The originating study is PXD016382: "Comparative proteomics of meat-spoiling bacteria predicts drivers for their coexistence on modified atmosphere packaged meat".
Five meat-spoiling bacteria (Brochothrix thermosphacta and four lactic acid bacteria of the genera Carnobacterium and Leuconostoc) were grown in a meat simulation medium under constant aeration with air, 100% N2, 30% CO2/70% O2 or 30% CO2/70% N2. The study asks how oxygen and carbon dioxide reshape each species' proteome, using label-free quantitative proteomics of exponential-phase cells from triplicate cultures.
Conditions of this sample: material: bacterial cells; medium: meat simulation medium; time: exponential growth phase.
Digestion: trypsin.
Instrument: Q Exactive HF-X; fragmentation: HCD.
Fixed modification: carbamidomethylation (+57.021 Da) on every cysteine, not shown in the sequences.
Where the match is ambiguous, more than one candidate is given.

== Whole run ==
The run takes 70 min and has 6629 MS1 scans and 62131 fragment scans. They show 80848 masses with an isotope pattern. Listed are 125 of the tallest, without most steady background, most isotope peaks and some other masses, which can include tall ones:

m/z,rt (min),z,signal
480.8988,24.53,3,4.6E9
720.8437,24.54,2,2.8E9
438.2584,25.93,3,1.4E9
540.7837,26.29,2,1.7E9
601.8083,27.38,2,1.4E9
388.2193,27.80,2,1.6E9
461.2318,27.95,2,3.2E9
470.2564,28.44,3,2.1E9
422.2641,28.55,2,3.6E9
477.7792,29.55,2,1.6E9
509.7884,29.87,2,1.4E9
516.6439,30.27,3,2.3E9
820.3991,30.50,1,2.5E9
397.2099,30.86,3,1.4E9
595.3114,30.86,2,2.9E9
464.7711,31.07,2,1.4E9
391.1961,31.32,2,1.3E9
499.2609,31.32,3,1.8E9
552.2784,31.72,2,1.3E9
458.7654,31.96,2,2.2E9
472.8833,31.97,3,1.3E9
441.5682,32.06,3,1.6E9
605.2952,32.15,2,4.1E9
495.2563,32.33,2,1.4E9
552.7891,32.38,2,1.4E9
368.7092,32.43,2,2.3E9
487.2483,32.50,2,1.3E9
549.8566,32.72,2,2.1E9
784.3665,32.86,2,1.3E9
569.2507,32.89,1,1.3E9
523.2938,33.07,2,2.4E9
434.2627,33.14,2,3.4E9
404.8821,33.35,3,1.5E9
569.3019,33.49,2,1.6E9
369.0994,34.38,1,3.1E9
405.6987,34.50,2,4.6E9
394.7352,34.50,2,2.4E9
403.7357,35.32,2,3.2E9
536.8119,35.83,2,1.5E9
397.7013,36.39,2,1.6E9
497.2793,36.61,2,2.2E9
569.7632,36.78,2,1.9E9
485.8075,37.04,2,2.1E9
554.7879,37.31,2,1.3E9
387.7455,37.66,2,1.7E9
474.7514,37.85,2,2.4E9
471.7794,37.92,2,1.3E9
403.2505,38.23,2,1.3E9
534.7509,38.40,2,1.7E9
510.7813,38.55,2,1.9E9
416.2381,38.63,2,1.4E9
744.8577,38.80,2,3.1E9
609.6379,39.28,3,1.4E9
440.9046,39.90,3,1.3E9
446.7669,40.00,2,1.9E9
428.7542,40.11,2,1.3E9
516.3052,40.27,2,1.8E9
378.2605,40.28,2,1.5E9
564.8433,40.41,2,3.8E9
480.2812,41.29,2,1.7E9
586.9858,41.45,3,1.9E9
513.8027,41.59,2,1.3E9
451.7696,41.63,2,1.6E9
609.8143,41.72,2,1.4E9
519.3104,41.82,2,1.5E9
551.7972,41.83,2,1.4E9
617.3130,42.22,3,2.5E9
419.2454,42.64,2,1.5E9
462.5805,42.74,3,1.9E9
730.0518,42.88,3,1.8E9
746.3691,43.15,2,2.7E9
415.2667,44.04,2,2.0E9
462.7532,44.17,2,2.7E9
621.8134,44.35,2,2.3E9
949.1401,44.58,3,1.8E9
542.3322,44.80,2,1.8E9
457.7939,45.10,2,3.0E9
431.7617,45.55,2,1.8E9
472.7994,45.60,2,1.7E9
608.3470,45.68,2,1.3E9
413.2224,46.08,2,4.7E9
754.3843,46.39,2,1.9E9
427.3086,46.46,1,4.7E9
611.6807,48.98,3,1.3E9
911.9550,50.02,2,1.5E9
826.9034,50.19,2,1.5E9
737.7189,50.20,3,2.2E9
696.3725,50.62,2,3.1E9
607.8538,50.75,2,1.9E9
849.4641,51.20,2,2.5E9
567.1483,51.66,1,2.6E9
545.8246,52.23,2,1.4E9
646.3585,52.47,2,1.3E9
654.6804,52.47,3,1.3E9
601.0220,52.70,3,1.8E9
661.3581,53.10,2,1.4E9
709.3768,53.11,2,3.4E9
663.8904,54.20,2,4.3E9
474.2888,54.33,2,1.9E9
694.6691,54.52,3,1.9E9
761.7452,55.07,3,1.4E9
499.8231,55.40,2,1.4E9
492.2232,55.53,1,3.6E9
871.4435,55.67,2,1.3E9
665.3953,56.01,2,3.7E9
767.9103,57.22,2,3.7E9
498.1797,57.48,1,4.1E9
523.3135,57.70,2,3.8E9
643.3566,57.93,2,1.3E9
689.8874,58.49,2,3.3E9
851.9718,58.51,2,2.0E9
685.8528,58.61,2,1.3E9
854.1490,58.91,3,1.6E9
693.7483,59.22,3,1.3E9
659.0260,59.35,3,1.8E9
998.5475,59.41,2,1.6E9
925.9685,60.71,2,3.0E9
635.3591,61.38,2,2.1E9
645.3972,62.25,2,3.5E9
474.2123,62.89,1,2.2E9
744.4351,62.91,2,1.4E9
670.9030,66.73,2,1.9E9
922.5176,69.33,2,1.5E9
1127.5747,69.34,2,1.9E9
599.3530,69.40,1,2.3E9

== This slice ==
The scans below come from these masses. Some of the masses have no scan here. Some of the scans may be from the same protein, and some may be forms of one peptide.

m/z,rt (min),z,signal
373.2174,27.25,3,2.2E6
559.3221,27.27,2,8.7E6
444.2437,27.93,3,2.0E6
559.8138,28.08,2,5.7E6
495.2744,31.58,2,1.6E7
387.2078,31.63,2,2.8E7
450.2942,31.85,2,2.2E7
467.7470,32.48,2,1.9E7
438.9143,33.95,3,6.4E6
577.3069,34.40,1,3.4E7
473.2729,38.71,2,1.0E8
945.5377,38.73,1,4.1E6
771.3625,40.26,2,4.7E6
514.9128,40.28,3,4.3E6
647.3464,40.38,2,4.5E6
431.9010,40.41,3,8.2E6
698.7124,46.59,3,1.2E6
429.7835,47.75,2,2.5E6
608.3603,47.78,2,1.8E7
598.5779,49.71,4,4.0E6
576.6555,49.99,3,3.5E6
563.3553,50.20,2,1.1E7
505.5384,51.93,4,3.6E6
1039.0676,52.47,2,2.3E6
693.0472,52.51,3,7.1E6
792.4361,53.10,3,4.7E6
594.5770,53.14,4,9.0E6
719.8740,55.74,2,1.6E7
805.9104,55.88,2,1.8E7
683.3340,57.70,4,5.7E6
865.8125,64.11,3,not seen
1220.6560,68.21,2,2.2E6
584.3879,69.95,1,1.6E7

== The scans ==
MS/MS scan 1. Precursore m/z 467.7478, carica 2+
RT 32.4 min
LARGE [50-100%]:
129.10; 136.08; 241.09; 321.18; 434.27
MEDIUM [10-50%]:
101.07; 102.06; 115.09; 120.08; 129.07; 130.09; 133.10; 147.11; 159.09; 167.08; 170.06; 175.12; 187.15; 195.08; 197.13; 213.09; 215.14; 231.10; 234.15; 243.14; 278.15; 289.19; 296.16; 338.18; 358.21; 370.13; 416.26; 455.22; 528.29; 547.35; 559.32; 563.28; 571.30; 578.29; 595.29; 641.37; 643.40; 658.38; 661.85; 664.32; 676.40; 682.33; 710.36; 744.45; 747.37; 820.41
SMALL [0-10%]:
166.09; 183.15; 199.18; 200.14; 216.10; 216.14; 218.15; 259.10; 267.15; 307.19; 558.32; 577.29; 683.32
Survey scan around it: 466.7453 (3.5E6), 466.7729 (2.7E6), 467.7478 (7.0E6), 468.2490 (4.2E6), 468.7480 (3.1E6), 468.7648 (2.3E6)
Best hit: EEEILSSK (0.99)
Source protein: ATP-dependent Clp protease ATP-binding subunit (RAK27_12115, A0AAW9JXQ5)
Assignments: 102.06 = a1, 129.10 = y1-18, 130.09 = y1-17, 147.11 = y1, 216.14 = y2-18, 231.10 = a2, 234.15 = y2, 241.09 = b2-18, 259.10 = b2, 321.18 = y3, 370.13 = b3-18, 416.26 = y4-18, 434.27 = y4, 547.35 = y5, 658.38 = y6-18, 676.40 = y6

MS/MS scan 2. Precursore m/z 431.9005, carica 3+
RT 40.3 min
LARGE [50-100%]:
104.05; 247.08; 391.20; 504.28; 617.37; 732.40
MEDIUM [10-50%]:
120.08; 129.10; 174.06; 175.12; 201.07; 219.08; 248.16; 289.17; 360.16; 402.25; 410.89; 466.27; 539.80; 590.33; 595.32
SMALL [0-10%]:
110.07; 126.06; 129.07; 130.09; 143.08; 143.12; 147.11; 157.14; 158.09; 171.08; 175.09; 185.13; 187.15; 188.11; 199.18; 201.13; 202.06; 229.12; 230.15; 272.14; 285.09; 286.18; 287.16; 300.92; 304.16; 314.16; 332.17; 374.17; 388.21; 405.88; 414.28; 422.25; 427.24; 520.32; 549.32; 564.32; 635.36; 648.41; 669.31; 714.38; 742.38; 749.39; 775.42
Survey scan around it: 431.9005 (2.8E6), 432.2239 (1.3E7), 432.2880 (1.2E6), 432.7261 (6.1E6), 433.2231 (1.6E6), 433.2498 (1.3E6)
Best hit: NTFRPEFINR (0.99)
Source protein: ATP-dependent Clp protease ATP-binding subunit (RAK27_12115, A0AAW9JXQ5)
Assignments: 120.08 = imm(F), 158.09 = y1-17, 175.12 = y1, 188.11 = a2, 272.14 = y2-17, 289.17 = y2, 388.21 = y6^2, 402.25 = y3, 466.27 = y7^2, 539.80 = y8^2, 549.32 = y4, 590.33 = y9^2, 775.42 = y6
Probably mixed in: MDLISER, charge 2, m/z 432.22; its peaks: 247.08 = b2, 304.16 = y2, 360.16 = b3, 391.20 = y3, 504.28 = y4, 617.37 = y5, 732.40 = y6

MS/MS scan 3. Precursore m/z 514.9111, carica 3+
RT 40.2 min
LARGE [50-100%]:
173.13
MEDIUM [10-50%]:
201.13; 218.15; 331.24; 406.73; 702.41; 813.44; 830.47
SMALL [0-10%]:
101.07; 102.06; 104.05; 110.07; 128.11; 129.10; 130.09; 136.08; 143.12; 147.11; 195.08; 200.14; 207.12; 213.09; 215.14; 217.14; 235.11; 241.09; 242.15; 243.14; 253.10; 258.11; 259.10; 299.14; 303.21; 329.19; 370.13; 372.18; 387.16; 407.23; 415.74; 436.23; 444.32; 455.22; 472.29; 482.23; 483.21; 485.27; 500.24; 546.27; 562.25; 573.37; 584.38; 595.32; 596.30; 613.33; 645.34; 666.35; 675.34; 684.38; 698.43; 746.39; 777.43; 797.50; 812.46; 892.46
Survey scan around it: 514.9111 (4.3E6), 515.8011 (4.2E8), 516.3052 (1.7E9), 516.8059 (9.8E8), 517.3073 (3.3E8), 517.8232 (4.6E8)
Best hit: unknown

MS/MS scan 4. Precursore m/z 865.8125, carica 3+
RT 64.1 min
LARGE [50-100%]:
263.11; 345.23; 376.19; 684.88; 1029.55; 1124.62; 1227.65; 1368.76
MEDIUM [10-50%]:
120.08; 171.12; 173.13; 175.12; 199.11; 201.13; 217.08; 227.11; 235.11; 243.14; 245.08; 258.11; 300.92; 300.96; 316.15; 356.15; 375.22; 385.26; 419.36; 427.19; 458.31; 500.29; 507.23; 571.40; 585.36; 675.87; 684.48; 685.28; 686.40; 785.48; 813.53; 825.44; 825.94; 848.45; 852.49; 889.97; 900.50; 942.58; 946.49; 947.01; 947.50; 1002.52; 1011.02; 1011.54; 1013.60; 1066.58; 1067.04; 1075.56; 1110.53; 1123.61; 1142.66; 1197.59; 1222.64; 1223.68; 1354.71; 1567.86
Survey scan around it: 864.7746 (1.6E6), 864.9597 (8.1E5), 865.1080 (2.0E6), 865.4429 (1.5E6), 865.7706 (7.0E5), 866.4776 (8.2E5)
Best hit: RFAPITVDEPTPEEAEEILLGLR (0.90)
Source protein: ATP-dependent Clp protease ATP-binding subunit (RAK27_12115, A0AAW9JXQ5)
Assignments: 120.08 = imm(F), 171.12 = internal LG, 173.13 = internal TV-28, 175.12 = y1, 199.11 = internal PT, 201.13 = internal TV, 217.08 = internal DE-28, 227.11 = internal EP, 243.14 = internal EI, 245.08 = internal DE, 316.15 = internal TVD, 345.23 = y3, 356.15 = internal PEE, 375.22 = b3, 427.19 = internal PEEA, 458.31 = y4, 571.40 = y5, 585.36 = b5, 675.87 = y12-18^2, 684.48 = y6, 684.88 = y12^2, 685.28 = internal PEEAEE, 686.40 = b6, 785.48 = b7, 813.53 = y7, 848.45 = y15^2, 900.50 = b8, 942.58 = y8, 946.49 = y17-18^2, 1011.54 = b9-18, 1013.60 = y9, 1029.55 = b9, 1142.66 = y10, 1227.65 = b11, 1368.76 = y12

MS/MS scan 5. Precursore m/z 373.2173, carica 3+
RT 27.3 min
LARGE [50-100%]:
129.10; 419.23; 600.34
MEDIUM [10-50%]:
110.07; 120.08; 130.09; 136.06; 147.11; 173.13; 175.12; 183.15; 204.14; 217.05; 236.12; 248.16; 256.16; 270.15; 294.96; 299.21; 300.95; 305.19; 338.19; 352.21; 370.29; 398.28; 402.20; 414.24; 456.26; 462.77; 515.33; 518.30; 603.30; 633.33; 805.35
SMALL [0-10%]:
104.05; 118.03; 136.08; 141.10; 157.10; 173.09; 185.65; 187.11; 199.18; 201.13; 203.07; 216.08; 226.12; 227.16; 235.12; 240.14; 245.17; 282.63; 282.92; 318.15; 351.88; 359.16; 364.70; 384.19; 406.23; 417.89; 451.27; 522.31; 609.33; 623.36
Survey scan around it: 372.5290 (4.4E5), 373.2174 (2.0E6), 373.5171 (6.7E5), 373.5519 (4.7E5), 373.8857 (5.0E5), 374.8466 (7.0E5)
Best hit: KIGVSDVNGTK (0.99)
Source protein: ATP-dependent Clp protease ATP-binding subunit (RAK27_12115, A0AAW9JXQ5)
Assignments: 129.10 = y1-18, 130.09 = y1-17, 141.10 = b3-18^2, 147.11 = y1, 248.16 = y2, 299.21 = b3, 305.19 = y3, 359.16 = internal GVSD, 370.29 = a4, 398.28 = b4, 402.20 = y4-17, 419.23 = y4, 518.30 = y5, 600.34 = b6, 633.33 = y6

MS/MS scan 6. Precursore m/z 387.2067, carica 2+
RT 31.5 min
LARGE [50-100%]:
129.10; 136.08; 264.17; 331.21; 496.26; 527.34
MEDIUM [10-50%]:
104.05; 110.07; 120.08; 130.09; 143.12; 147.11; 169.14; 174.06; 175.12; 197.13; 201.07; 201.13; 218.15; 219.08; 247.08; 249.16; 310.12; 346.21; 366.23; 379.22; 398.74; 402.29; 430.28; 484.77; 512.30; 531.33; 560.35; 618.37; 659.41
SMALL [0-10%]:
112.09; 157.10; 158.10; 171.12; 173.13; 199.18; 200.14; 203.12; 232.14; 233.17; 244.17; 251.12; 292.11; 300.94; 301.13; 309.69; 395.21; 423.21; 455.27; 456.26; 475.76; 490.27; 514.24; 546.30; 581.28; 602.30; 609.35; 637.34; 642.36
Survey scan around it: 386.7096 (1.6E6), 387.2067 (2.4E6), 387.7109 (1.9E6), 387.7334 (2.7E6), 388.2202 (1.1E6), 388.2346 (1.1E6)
Best hit: MDPVVGR (0.99)
Source protein: ATP-dependent Clp protease ATP-binding subunit (RAK27_12115, A0AAW9JXQ5)
Assignments: 104.05 = imm(M), 112.09 = imm(R-17), 158.10 = y1-17, 175.12 = y1, 219.08 = a2, 232.14 = y2, 247.08 = b2, 264.17 = y5^2, 331.21 = y3, 430.28 = y4, 527.34 = y5, 642.36 = y6

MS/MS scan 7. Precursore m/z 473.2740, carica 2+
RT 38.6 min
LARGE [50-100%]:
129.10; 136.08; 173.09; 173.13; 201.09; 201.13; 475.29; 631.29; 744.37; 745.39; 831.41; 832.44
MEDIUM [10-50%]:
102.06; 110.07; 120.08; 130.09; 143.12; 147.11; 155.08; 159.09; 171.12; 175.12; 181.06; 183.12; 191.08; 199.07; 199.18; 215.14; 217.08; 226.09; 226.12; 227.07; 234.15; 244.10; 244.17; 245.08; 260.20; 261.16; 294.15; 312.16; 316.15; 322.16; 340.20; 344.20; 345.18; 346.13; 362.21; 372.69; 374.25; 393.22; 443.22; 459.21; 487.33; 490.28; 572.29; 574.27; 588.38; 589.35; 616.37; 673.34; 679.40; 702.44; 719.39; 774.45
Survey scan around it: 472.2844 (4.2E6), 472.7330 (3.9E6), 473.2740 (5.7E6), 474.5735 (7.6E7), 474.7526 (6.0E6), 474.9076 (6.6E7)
Best hit: LSEELLNK (0.98)
Source protein: ATP-dependent Clp protease ATP-binding subunit (RAK27_12115, A0AAW9JXQ5)
Assignments: 102.06 = imm(E), 129.10 = y1-18, 130.09 = y1-17, 147.11 = y1, 173.13 = a2, 183.12 = b2-18, 201.13 = b2, 244.17 = y4^2, 261.16 = y2, 312.16 = b3-18, 346.13 = internal SEE, 374.25 = y3, 459.21 = b4, 487.33 = y4, 572.29 = b5, 616.37 = y5, 832.44 = y7

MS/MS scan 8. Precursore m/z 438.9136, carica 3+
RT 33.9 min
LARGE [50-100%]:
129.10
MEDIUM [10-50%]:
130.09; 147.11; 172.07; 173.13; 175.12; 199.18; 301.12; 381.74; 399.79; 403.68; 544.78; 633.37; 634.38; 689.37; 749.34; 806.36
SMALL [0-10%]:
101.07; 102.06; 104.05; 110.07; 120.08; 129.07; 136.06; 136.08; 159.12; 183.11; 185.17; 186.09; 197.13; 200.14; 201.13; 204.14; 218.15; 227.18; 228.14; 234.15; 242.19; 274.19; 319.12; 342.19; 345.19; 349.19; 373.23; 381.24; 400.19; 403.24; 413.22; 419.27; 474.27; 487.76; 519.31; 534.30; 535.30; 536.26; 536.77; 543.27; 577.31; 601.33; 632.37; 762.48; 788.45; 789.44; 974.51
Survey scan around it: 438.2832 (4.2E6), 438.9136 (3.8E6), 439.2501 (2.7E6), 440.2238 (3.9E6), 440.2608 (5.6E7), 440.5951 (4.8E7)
Best hit: IINGEVPKDMAK (0.99)
Source protein: ATP-dependent Clp protease ATP-binding subunit (RAK27_12115, A0AAW9JXQ5)
Assignments: 102.06 = imm(E), 104.05 = imm(M), 129.10 = y1-18, 130.09 = y1-17, 147.11 = y1, 199.18 = a2, 200.14 = y2-18, 201.13 = y2-17, 218.15 = y2, 227.18 = b2, 301.12 = internal NGE, 345.19 = y6^2, 349.19 = y3, 400.19 = internal NGEV, 487.76 = y9^2, 543.27 = internal PKDMA, 544.78 = y10^2, 601.33 = y11^2, 689.37 = y6, 788.45 = y7, 974.51 = y9

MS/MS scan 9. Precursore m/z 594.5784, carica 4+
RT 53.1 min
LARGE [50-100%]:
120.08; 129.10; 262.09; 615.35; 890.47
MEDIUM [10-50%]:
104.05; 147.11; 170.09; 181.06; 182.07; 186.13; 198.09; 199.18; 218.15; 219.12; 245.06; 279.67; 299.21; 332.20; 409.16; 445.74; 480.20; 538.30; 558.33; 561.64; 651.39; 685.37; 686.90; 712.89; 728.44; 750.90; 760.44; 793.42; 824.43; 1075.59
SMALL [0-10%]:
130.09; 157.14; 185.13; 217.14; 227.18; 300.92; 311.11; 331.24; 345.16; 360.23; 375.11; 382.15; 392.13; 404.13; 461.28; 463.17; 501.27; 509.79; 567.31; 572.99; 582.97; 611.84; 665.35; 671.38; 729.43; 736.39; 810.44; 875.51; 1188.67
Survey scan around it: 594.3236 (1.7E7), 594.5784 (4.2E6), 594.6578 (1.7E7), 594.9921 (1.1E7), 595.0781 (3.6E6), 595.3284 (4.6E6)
Best hit: SGLKDPNRPIGSFMFLGPTGVGK (0.90)
Source protein: ATP-dependent Clp protease ATP-binding subunit (RAK27_12115, A0AAW9JXQ5)
Assignments: 104.05 = imm(M), 120.08 = imm(F), 129.10 = y1-18, 130.09 = y1-17, 147.11 = y1, 186.13 = y2-18, 279.67 = y6^2, 299.21 = internal GLK, 360.23 = y4, 461.28 = y5, 501.27 = b5, 558.33 = y6, 611.84 = b12^2, 615.35 = y7, 685.37 = b13^2, 728.44 = y8, 750.90 = b14^2, 824.43 = b15^2, 875.51 = y9

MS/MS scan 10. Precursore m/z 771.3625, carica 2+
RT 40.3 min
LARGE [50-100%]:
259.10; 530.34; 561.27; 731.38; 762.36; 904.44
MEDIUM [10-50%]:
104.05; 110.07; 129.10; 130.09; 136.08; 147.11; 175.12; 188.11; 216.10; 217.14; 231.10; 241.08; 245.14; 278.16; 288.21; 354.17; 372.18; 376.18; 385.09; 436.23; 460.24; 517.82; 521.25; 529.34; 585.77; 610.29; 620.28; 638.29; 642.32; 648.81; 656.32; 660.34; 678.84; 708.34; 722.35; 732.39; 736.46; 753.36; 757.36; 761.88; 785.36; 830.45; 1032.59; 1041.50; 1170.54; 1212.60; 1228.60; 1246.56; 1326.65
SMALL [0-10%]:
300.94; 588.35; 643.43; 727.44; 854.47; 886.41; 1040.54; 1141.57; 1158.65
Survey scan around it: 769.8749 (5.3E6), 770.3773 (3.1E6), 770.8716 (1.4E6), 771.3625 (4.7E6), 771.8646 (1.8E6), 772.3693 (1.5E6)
Best hit: EEIEHFTGYGTMK (0.99)
Source protein: ATP-dependent Clp protease ATP-binding subunit (RAK27_12115, A0AAW9JXQ5)
Assignments: 104.05 = imm(M), 110.07 = imm(H), 129.10 = y1-18, 130.09 = y1-17, 136.08 = imm(Y), 147.11 = y1, 231.10 = a2, 241.08 = b2-18, 259.10 = b2, 278.16 = y2, 354.17 = b3-18, 372.18 = b3, 436.23 = y4, 521.25 = y9^2, 585.77 = y10^2, 610.29 = a5, 620.28 = b5-18, 638.29 = b5, 642.32 = y11^2, 656.32 = y6, 757.36 = y7, 762.36 = precursor-18^2, 785.36 = b6, 904.44 = y8, 1041.50 = y9, 1170.54 = y10, 1246.56 = b11-18

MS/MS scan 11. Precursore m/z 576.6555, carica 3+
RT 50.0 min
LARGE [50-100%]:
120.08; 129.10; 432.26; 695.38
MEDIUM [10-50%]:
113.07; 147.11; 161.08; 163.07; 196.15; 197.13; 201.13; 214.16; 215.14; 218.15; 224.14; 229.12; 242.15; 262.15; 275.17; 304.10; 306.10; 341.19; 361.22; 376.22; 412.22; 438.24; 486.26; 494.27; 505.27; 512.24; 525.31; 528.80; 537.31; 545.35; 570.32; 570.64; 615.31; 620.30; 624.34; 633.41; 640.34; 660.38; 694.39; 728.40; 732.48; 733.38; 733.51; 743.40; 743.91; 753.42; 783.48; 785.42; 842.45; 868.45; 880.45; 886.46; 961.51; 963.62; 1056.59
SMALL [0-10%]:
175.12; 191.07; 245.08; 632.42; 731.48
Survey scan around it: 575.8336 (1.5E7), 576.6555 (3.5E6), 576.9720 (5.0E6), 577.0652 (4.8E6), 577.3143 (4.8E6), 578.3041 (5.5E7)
Best hit: QLPDKAIDLIDESAAK selected as M+1 (0.90)
Source protein: ATP-dependent Clp protease ATP-binding subunit (RAK27_12115, A0AAW9JXQ5)
Assignments: 129.10 = y1-18, 147.11 = y1, 201.13 = y2-17, 214.16 = a2, 218.15 = y2, 224.14 = b2-18, 242.15 = b2, 376.22 = y4, 505.27 = y5, 570.32 = precursor-18^3, 570.64 = precursor-17^3, 620.30 = y6, 733.38 = y7, 743.40 = y14^2, 743.91 = y14^2 13C

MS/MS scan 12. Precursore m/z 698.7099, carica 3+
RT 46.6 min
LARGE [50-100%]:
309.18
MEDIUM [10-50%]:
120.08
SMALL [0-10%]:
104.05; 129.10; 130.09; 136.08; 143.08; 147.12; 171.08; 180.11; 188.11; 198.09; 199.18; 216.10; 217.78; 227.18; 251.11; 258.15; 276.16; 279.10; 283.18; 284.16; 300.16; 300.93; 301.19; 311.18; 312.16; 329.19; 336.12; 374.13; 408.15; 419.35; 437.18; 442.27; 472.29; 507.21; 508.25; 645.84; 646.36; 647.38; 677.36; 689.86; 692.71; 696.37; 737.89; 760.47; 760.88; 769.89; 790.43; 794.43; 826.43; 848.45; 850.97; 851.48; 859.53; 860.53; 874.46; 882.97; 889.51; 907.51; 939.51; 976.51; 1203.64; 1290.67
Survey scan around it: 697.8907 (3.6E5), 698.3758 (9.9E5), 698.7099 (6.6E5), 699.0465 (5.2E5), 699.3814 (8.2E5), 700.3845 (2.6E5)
Best hit: NTILIM[Oxidation]TSNLGATSLRDEK selected as M+1 (0.99)
Source protein: ATP-dependent Clp protease ATP-binding subunit (RAK27_12115, A0AAW9JXQ5)
Assignments: 104.05 = imm(M), 129.10 = y1-18, 130.09 = y1-17, 147.12 = y1, 188.11 = a2, 198.09 = b2-18, 216.10 = b2, 258.15 = y2-18, 276.16 = y2, 301.19 = a3, 311.18 = b3-18, 312.16 = b3-17, 329.19 = b3, 336.12 = internal M[Oxidation]TS, 442.27 = b4, 645.84 = y12^2, 692.71 = precursor-17^3, 696.37 = y13^2, 737.89 = y14-64^2, 760.88 = y14-18^2, 769.89 = y14^2, 794.43 = y15-64^2, 826.43 = y15^2, 848.45 = y7, 850.97 = y16-64^2, 851.48 = y16-64^2 13C, 874.46 = y16-17^2, 882.97 = y16^2, 907.51 = y17-64^2, 939.51 = y17^2, 976.51 = y9, 1203.64 = y11, 1290.67 = y12

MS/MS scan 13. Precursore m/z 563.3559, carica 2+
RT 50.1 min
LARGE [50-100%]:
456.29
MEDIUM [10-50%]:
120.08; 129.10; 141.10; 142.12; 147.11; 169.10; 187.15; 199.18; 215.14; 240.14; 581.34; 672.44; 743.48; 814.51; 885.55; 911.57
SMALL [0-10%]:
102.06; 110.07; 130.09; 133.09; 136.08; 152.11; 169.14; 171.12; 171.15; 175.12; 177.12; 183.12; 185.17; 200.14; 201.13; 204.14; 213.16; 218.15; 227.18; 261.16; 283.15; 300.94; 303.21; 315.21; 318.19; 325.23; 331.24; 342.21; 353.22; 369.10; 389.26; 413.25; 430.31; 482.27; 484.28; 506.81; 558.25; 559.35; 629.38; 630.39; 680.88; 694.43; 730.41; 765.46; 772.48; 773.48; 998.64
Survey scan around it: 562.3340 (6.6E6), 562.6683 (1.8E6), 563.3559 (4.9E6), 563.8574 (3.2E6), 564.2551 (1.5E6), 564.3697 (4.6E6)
Best hit: ITPAAIEVIAK (0.99)
Source protein: ATP-dependent Clp protease ATP-binding subunit (RAK27_12115, A0AAW9JXQ5)
Assignments: 102.06 = imm(E), 129.10 = y1-18, 130.09 = y1-17, 141.10 = internal PA-28, 147.11 = y1, 169.10 = internal PA, 185.17 = internal VI-28, 187.15 = a2, 200.14 = y2-18, 201.13 = y2-17, 213.16 = internal VI, 215.14 = b2, 218.15 = y2, 240.14 = internal PAA, 331.24 = y3, 342.21 = internal IEV, 353.22 = internal PAAI, 413.25 = internal AIEV, 430.31 = y4, 456.29 = y9^2, 482.27 = internal PAAIE, 506.81 = y10^2, 559.35 = y5, 581.34 = internal PAAIEV, 672.44 = y6, 743.48 = y7, 814.51 = y8, 911.57 = y9

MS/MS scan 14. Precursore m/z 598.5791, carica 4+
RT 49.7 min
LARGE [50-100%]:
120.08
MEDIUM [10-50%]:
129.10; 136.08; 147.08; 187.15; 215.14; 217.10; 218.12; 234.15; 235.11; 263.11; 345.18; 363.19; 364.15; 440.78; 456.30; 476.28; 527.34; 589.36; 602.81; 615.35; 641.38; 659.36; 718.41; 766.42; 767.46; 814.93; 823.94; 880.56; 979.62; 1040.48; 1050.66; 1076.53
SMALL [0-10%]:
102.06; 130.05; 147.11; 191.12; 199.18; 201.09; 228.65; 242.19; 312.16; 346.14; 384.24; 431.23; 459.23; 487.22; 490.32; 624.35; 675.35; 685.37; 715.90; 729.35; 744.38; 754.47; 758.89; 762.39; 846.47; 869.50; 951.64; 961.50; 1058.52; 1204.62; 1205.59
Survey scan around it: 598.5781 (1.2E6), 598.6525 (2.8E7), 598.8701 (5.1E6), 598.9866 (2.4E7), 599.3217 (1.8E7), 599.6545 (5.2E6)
Compared with scan 9, the neutral mass is about 16.00 Da heavier. Recurring here: scan 9's b13^2, y1 and y7. Shifted by that mass, divided by the ion's charge: that scan's b14^2 to 758.89.
Best hit: SGLKDPNRPIGSFM[Oxidation]FLGPTGVGK (0.60); something else (0.40)
Source protein: ATP-dependent Clp protease ATP-binding subunit (RAK27_12115, A0AAW9JXQ5), if the peptide is right
Assignments: 120.08 = imm(F), 129.10 = y1-18, 147.11 = y1, 615.35 = y7, 685.37 = b13^2, 758.89 = b14^2

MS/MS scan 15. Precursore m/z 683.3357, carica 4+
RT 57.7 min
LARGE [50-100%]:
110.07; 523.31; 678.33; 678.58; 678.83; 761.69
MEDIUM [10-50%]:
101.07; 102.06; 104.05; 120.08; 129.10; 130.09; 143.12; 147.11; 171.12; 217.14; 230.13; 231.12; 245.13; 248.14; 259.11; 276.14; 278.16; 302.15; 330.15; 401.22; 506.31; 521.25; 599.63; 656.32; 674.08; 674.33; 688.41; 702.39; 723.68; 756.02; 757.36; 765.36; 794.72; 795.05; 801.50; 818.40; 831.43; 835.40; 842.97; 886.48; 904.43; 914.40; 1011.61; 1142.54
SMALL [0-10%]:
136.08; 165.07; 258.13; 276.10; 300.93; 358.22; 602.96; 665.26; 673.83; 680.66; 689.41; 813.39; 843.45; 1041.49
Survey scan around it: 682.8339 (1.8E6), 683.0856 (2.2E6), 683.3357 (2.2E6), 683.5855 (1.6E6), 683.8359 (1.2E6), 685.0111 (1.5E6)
Best hit: QFAVNEQDVREEIEHFTGYGTMK selected as M+2 (0.98)
Source protein: ATP-dependent Clp protease ATP-binding subunit (RAK27_12115, A0AAW9JXQ5)
Assignments: 101.07 = a1, 102.06 = imm(E), 104.05 = imm(M), 110.07 = imm(H), 120.08 = imm(F), 129.10 = y1-18, 130.09 = y1-17, 136.08 = imm(Y), 143.12 = internal AV-28, 147.11 = y1, 171.12 = internal AV, 248.14 = a2, 258.13 = b2-18, 259.11 = b2-17, 276.14 = b2, 278.16 = y2, 330.15 = b3-17, 521.25 = y9^2, 599.63 = y15^3, 656.32 = y6, 678.33 = precursor-18^4, 678.58 = precursor-17^4, 678.83 = precursor-17^4 13C, 680.66 = y17^3, 723.68 = y18^3, 757.36 = y7, 761.69 = y19^3, 794.72 = y20^3, 795.05 = y20^3 13C, 818.40 = y21^3, 835.40 = b14-18^2, 904.43 = y8, 914.40 = b8-18, 1041.49 = y9

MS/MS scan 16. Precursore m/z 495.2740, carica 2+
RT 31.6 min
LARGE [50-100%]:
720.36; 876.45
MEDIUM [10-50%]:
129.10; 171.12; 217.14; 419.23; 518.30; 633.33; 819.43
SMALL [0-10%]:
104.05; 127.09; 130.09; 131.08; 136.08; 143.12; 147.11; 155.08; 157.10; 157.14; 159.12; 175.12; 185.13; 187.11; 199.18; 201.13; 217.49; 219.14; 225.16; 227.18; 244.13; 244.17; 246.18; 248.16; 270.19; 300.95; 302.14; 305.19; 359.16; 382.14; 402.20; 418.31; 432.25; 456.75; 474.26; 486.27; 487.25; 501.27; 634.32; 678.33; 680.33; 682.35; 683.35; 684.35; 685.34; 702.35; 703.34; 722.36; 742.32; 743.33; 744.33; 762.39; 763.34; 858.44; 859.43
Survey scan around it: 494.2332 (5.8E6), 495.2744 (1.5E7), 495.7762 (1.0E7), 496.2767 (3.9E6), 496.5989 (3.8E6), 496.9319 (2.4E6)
Against scan 5, the neutral mass is about 128.10 Da lighter. Recurring here: scan 5's y1, y2, y3, y4, y5 and y6. Moved by the same mass: that scan's b3 to 171.12 (b2 here), b4 to 270.19 (b3 here).
Best hit: IGVSDVNGTK (0.99)
Source protein: ATP-dependent Clp protease ATP-binding subunit (RAK27_12115, A0AAW9JXQ5)
Assignments: 129.10 = y1-18, 130.09 = y1-17, 143.12 = a2, 147.11 = y1, 157.10 = internal GV, 159.12 = internal VS-28, 171.12 = b2, 187.11 = internal VS, 244.13 = internal GVS, 248.16 = y2, 270.19 = b3, 302.14 = internal VSD, 305.19 = y3, 402.20 = y4-17, 419.23 = y4, 486.27 = precursor-18^2, 501.27 = y5-17, 518.30 = y5, 633.33 = y6, 702.35 = y7-18, 703.34 = y7-17, 720.36 = y7, 819.43 = y8, 858.44 = y9-18, 859.43 = y9-17, 876.45 = y9

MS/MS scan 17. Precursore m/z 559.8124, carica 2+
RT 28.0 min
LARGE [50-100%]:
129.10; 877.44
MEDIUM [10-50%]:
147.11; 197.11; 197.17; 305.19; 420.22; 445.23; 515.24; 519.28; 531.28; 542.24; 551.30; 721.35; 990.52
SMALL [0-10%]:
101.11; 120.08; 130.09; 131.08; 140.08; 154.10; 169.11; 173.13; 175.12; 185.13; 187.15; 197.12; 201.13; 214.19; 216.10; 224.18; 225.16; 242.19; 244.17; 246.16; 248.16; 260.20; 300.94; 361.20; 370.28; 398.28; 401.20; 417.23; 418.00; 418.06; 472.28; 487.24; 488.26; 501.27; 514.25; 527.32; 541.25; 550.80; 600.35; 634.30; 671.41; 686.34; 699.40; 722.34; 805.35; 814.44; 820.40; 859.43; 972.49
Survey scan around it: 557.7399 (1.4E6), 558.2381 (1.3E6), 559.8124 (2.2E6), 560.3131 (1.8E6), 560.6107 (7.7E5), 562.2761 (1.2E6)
Compared with scan 5, the neutral mass is about 0.98 Da heavier. Recurring here: scan 5's b4, b6, y1, y2 and y3. Shifted by that mass: scan 5's y4 to 420.22, y5 to 519.28, y6 to 634.30.
Best hit: KIGVSDVN[Deamidated]GTK (0.99)
Source protein: ATP-dependent Clp protease ATP-binding subunit (RAK27_12115, A0AAW9JXQ5)
Assignments: 101.11 = a1, 129.10 = y1-18, 130.09 = y1-17, 147.11 = y1, 214.19 = a2, 224.18 = b2-18, 225.16 = b2-17, 242.19 = b2, 248.16 = y2, 305.19 = y3, 370.28 = a4, 398.28 = b4, 420.22 = y4, 487.24 = y10-17^2, 501.27 = y5-18, 519.28 = y5, 550.80 = precursor-18^2, 551.30 = precursor-17^2, 600.35 = b6, 634.30 = y6, 671.41 = a7, 699.40 = b7, 721.35 = y7, 814.44 = b8, 820.40 = y8, 859.43 = y9-18, 877.44 = y9, 972.49 = b10, 990.52 = y10

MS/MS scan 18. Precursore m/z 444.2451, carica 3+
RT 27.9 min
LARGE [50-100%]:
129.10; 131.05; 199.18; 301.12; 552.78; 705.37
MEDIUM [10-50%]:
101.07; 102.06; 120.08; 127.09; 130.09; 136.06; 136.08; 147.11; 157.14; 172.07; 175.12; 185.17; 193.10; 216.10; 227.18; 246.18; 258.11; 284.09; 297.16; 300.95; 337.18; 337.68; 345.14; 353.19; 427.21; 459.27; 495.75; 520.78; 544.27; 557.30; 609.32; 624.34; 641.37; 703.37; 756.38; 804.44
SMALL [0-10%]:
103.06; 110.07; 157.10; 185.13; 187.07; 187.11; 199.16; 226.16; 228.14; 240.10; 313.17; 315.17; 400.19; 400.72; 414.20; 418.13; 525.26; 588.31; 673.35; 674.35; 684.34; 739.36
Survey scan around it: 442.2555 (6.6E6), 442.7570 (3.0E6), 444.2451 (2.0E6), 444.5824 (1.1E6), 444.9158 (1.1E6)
Relative to scan 8, the neutral mass is about 15.99 Da heavier. The peaks in common include scan 8's b2 and y1. Moved by the same mass, divided by the ion's charge: scan 8's y6 to 705.37, y6^2 to 353.19, y7 to 804.44, y9^2 to 495.75, y10^2 to 552.78.
Best hit: IINGEVPKDM[Oxidation]AK (0.99)
Source protein: ATP-dependent Clp protease ATP-binding subunit (RAK27_12115, A0AAW9JXQ5)
Assignments: 102.06 = imm(E), 129.10 = y1-18, 130.09 = y1-17, 147.11 = y1, 199.18 = a2, 227.18 = b2, 301.12 = internal NGE, 353.19 = y6^2, 400.19 = internal NGEV, 414.20 = internal INGE, 495.75 = y9^2, 520.78 = y10-64^2, 544.27 = y10-17^2, 552.78 = y10^2, 557.30 = b10^2, 609.32 = y11^2, 641.37 = y6-64, 705.37 = y6, 804.44 = y7

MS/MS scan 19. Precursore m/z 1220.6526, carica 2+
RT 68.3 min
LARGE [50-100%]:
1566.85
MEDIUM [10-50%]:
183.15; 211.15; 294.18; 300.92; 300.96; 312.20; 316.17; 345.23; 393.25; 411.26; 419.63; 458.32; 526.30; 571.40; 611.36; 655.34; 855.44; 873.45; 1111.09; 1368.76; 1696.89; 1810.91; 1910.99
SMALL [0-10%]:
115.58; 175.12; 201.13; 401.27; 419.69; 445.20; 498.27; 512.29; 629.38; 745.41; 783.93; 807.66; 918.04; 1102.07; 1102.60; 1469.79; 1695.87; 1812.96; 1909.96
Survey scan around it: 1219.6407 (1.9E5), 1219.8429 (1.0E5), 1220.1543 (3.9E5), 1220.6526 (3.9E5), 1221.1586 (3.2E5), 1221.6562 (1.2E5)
Best hit: FAPITVDEPTPEEAEEILLGLR selected as M+1 (0.99)
Source protein: ATP-dependent Clp protease ATP-binding subunit (RAK27_12115, A0AAW9JXQ5)
Assignments: 175.12 = y1, 183.15 = internal PI-28, 201.13 = internal TV, 211.15 = internal PI, 294.18 = internal PIT-18, 312.20 = internal PIT, 316.17 = b3, 345.23 = y3, 411.26 = internal PITV, 445.20 = internal TVDE, 458.32 = y4, 512.29 = b5-18, 526.30 = internal PITVD, 571.40 = y5, 611.36 = b6-18, 629.38 = b6, 655.34 = internal PITVDE, 783.93 = y14^2, 855.44 = b8-18, 873.45 = b8, 1102.07 = y20-18^2, 1102.60 = y20-17^2, 1111.09 = y20^2, 1368.76 = y12, 1469.79 = y13, 1566.85 = y14, 1695.87 = y15, 1696.89 = y15 13C, 1810.91 = y16, 1909.96 = y17

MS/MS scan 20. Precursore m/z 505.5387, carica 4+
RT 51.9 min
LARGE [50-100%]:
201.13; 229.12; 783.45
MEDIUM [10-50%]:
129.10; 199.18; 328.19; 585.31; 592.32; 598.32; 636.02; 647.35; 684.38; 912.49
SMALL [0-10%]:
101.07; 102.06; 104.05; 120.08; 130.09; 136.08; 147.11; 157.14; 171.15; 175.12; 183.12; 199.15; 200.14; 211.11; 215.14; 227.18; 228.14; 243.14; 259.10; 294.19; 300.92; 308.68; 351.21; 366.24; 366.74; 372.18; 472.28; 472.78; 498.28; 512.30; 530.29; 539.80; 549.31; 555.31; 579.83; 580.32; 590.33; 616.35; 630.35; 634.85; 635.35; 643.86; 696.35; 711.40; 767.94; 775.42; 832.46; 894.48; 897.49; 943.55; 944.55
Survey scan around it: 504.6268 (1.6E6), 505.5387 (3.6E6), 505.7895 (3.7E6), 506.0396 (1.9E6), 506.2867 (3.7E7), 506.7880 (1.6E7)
Relative to scan 2, the neutral mass is about 725.45 Da heavier. Recurring here: that scan's y1, y6, y8^2 and y9^2.
Best hit: ILEELKNTFRPEFINR (0.99)
Source protein: ATP-dependent Clp protease ATP-binding subunit (RAK27_12115, A0AAW9JXQ5)
Assignments: 102.06 = imm(E), 120.08 = imm(F), 175.12 = y1, 199.18 = a2, 227.18 = b2, 512.30 = y12^3, 539.80 = y8^2, 555.31 = y13^3, 590.33 = y9^2, 598.32 = y14^3, 636.02 = y15^3, 647.35 = y10^2, 711.40 = y11^2, 767.94 = y12^2, 775.42 = y6, 832.46 = y13^2
Probably mixed in: VEVVSFGFK, charge 2, m/z 506.29; its peaks: 147.11 = y1, 229.12 = b2, 294.19 = y2, 328.19 = b3, 351.21 = y3, 498.28 = y4, 585.31 = y5, 684.38 = y6, 783.45 = y7, 912.49 = y8

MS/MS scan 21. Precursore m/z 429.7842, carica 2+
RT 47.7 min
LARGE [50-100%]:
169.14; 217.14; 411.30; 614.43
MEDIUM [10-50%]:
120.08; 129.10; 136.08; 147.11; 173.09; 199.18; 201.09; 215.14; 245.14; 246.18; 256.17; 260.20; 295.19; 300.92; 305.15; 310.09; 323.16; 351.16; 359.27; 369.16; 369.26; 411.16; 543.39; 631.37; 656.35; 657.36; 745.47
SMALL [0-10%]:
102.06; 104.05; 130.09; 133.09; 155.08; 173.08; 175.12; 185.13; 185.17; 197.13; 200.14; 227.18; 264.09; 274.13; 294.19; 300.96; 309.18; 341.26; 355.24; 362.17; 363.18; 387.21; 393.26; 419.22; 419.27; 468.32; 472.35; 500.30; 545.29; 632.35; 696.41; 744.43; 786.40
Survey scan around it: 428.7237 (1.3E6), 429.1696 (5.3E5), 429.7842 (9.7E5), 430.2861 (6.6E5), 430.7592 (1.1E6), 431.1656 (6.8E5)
Best hit: LMAAIIVK (0.99)
Source protein: ATP-dependent Clp protease ATP-binding subunit (RAK27_12115, A0AAW9JXQ5)
Assignments: 104.05 = imm(M), 129.10 = y1-18, 130.09 = y1-17, 147.11 = y1, 217.14 = a2, 245.14 = b2, 246.18 = y2, 256.17 = internal AAI, 274.13 = internal MAA, 341.26 = y3-18, 359.27 = y3, 369.26 = internal AAII, 387.21 = b4, 472.35 = y4, 500.30 = b5, 543.39 = y5, 614.43 = y6, 745.47 = y7

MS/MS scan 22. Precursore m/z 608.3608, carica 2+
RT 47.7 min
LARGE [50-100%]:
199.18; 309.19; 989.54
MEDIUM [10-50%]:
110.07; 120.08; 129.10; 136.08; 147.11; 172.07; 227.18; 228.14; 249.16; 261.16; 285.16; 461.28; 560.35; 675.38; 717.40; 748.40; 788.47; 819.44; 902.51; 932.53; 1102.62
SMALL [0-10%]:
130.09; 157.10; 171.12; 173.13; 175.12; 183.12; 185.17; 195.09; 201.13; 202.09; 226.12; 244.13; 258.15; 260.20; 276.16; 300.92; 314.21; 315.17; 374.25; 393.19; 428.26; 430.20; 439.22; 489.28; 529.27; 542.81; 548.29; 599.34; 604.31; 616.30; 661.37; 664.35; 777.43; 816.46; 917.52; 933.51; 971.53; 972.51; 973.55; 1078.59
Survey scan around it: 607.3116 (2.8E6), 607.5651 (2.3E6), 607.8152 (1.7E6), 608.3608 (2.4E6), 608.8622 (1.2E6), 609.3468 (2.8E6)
Best hit: ILSNLDVSLNK (0.99)
Source protein: ATP-dependent Clp protease ATP-binding subunit (RAK27_12115, A0AAW9JXQ5)
Assignments: 129.10 = y1-18, 130.09 = y1-17, 147.11 = y1, 173.13 = internal LS-28, 183.12 = internal LS-18, 199.18 = a2, 201.13 = internal LS, 202.09 = internal SN, 227.18 = b2, 228.14 = internal NL, 244.13 = y2-17, 261.16 = y2, 314.21 = b3, 315.17 = internal LSN, 374.25 = y3, 428.26 = b4, 430.20 = internal SNLD, 461.28 = y4, 542.81 = y10-18^2, 560.35 = y5, 675.38 = y6, 788.47 = y7, 902.51 = y8, 971.53 = y9-18, 972.51 = y9-17, 989.54 = y9, 1102.62 = y10
Probably mixed in: NGLLASLNSTAR, charge 2, m/z 608.85; its peaks: 172.07 = b2, 175.12 = y1, 285.16 = b3, 548.29 = y5, 661.37 = y6, 748.40 = y7, 819.44 = y8, 932.53 = y9

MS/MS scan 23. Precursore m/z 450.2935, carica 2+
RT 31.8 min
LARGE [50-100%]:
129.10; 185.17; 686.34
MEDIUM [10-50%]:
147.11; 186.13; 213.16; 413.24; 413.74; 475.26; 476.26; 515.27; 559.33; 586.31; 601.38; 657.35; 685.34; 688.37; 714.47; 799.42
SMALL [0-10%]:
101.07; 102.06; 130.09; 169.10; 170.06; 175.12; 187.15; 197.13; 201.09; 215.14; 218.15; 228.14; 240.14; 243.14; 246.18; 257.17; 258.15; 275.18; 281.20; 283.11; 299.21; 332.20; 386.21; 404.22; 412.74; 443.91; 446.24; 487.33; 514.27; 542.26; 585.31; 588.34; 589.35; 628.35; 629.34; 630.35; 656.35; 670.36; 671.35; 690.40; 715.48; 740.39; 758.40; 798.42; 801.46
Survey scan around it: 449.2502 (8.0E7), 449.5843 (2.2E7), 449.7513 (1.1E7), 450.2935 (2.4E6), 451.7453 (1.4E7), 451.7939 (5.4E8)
Best hit: GKINIQVK (0.90)
Source protein: ATP-dependent Clp protease ATP-binding subunit (RAK27_12115, A0AAW9JXQ5)
Assignments: 101.07 = imm(Q), 129.10 = y1-18, 130.09 = y1-17, 147.11 = y1, 169.10 = b2-17, 186.13 = b2, 246.18 = y2, 281.20 = b3-18, 299.21 = b3, 487.33 = y4, 601.38 = y5, 714.47 = y6
Probably mixed in: VIEINNAK, charge 2, m/z 450.77; its peaks: 213.16 = b2, 218.15 = y2, 332.20 = y3, 446.24 = y4, 559.33 = y5, 688.37 = y6, 801.46 = y7

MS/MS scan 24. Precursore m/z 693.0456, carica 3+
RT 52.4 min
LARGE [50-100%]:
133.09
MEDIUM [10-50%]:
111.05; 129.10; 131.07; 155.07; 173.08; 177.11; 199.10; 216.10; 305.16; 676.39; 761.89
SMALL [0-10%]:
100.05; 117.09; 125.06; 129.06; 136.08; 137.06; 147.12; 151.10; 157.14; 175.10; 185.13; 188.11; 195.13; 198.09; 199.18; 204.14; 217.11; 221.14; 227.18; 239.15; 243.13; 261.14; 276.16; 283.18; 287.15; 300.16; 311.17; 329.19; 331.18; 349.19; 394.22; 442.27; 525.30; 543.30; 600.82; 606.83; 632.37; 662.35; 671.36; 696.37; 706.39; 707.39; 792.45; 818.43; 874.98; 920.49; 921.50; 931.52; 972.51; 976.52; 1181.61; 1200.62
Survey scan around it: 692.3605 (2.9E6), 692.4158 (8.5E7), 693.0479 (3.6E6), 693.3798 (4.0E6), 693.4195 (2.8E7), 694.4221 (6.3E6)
Best hit: NTILIMTSNLGATSLRDEK (0.90)
Source protein: ATP-dependent Clp protease ATP-binding subunit (RAK27_12115, A0AAW9JXQ5)
Assignments: 129.10 = y1-18, 147.12 = y1, 188.11 = a2, 198.09 = b2-18, 216.10 = b2, 276.16 = y2, 311.17 = b3-18, 329.19 = b3, 442.27 = b4, 696.37 = y13^2, 761.89 = y14^2, 818.43 = y15^2, 874.98 = y16^2, 931.52 = y17^2, 976.52 = y9

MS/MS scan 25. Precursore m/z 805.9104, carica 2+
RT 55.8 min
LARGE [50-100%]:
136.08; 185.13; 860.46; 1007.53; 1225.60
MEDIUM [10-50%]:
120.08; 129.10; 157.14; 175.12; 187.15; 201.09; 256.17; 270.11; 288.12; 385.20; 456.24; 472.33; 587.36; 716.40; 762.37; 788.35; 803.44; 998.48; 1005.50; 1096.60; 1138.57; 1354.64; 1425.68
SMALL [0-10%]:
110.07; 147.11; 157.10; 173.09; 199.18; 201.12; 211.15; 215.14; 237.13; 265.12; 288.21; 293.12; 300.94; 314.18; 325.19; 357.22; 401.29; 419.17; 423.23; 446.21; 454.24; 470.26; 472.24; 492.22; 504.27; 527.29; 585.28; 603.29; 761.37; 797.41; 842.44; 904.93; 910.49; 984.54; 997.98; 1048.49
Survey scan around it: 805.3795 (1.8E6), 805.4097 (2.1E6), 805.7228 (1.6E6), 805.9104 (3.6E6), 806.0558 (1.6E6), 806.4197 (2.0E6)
Best hit: ALAESMFGSEDALIR selected as M+1 (0.99)
Source protein: ATP-dependent Clp protease ATP-binding subunit (RAK27_12115, A0AAW9JXQ5)
Assignments: 120.08 = imm(F), 157.14 = a2, 173.09 = internal AE-28, 175.12 = y1, 185.13 = b2, 201.09 = internal AE, 256.17 = b3, 270.11 = internal AES-18, 288.12 = internal AES, 288.21 = y2, 314.18 = internal LAE, 401.29 = y3, 419.17 = internal AESM, 454.24 = b5-18, 472.24 = b5, 472.33 = y4, 504.27 = y9^2, 585.28 = b6-18, 587.36 = y5, 603.29 = b6, 716.40 = y6, 761.37 = y14-17^2, 803.44 = y7, 842.44 = y8-18, 860.46 = y8, 1007.53 = y9, 1138.57 = y10, 1225.60 = y11, 1354.64 = y12, 1425.68 = y13

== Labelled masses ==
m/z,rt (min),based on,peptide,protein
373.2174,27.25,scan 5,KIGVSDVNGTK,ATP-dependent Clp protease ATP-binding subunit (A0AAW9JXQ5)
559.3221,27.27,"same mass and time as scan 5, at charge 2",KIGVSDVNGTK,ATP-dependent Clp protease ATP-binding subunit (A0AAW9JXQ5)
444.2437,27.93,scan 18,IINGEVPKDM[Oxidation]AK,ATP-dependent Clp protease ATP-binding subunit (A0AAW9JXQ5)
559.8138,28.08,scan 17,KIGVSDVN[Deamidated]GTK,ATP-dependent Clp protease ATP-binding subunit (A0AAW9JXQ5)
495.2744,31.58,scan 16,IGVSDVNGTK,ATP-dependent Clp protease ATP-binding subunit (A0AAW9JXQ5)
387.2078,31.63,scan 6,MDPVVGR,ATP-dependent Clp protease ATP-binding subunit (A0AAW9JXQ5)
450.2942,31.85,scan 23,GKINIQVK,ATP-dependent Clp protease ATP-binding subunit (A0AAW9JXQ5)
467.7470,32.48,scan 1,EEEILSSK,ATP-dependent Clp protease ATP-binding subunit (A0AAW9JXQ5)
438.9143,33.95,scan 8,IINGEVPKDMAK,ATP-dependent Clp protease ATP-binding subunit (A0AAW9JXQ5)
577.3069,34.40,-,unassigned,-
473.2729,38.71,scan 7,LSEELLNK,ATP-dependent Clp protease ATP-binding subunit (A0AAW9JXQ5)
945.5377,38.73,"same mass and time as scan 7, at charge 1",LSEELLNK,ATP-dependent Clp protease ATP-binding subunit (A0AAW9JXQ5)
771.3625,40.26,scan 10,EEIEHFTGYGTMK,ATP-dependent Clp protease ATP-binding subunit (A0AAW9JXQ5)
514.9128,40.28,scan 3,unassigned,-
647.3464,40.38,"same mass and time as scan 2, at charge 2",NTFRPEFINR,ATP-dependent Clp protease ATP-binding subunit (A0AAW9JXQ5)
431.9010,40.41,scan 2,NTFRPEFINR,ATP-dependent Clp protease ATP-binding subunit (A0AAW9JXQ5)
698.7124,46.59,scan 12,NTILIM[Oxidation]TSNLGATSLRDEK selected as M+1,ATP-dependent Clp protease ATP-binding subunit (A0AAW9JXQ5)
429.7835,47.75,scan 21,LMAAIIVK,ATP-dependent Clp protease ATP-binding subunit (A0AAW9JXQ5)
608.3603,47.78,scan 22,ILSNLDVSLNK,ATP-dependent Clp protease ATP-binding subunit (A0AAW9JXQ5)
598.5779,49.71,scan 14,SGLKDPNRPIGSFM[Oxidation]FLGPTGVGK (uncertain),"ATP-dependent Clp protease ATP-binding subunit (A0AAW9JXQ5), if the peptide is right"
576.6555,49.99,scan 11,QLPDKAIDLIDESAAK selected as M+1,ATP-dependent Clp protease ATP-binding subunit (A0AAW9JXQ5)
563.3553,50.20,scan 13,ITPAAIEVIAK,ATP-dependent Clp protease ATP-binding subunit (A0AAW9JXQ5)
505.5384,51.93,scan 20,ILEELKNTFRPEFINR,ATP-dependent Clp protease ATP-binding subunit (A0AAW9JXQ5)
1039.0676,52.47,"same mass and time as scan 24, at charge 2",NTILIMTSNLGATSLRDEK,ATP-dependent Clp protease ATP-binding subunit (A0AAW9JXQ5)
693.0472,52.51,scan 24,NTILIMTSNLGATSLRDEK,ATP-dependent Clp protease ATP-binding subunit (A0AAW9JXQ5)
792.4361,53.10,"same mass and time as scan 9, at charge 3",SGLKDPNRPIGSFMFLGPTGVGK,ATP-dependent Clp protease ATP-binding subunit (A0AAW9JXQ5)
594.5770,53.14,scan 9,SGLKDPNRPIGSFMFLGPTGVGK,ATP-dependent Clp protease ATP-binding subunit (A0AAW9JXQ5)
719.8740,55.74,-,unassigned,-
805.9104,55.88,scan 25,ALAESMFGSEDALIR selected as M+1,ATP-dependent Clp protease ATP-binding subunit (A0AAW9JXQ5)
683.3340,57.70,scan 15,QFAVNEQDVREEIEHFTGYGTMK selected as M+2,ATP-dependent Clp protease ATP-binding subunit (A0AAW9JXQ5)
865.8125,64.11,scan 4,RFAPITVDEPTPEEAEEILLGLR,ATP-dependent Clp protease ATP-binding subunit (A0AAW9JXQ5)
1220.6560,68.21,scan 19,FAPITVDEPTPEEAEEILLGLR selected as M+1,ATP-dependent Clp protease ATP-binding subunit (A0AAW9JXQ5)
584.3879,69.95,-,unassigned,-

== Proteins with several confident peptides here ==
- Scans 1, 2, 4, 5, 6, 7, 8, 9, 10, 11, 12, 13, 15, 16, 17, 18, 19, 20, 21, 22, 23, 24 and 25: 20 peptides of ATP-dependent Clp protease ATP-binding subunit (RAK27_12115, A0AAW9JXQ5). These scans cover residues 51-73, 118-136, 144-154, 189-195, 235-246, 343-365, 396-411, 539-561, 567-581, 661-679, 699-714, 735-742, 753-763, 787-794 and 809-816 of its 830 residues. Scan 14 may belong here too.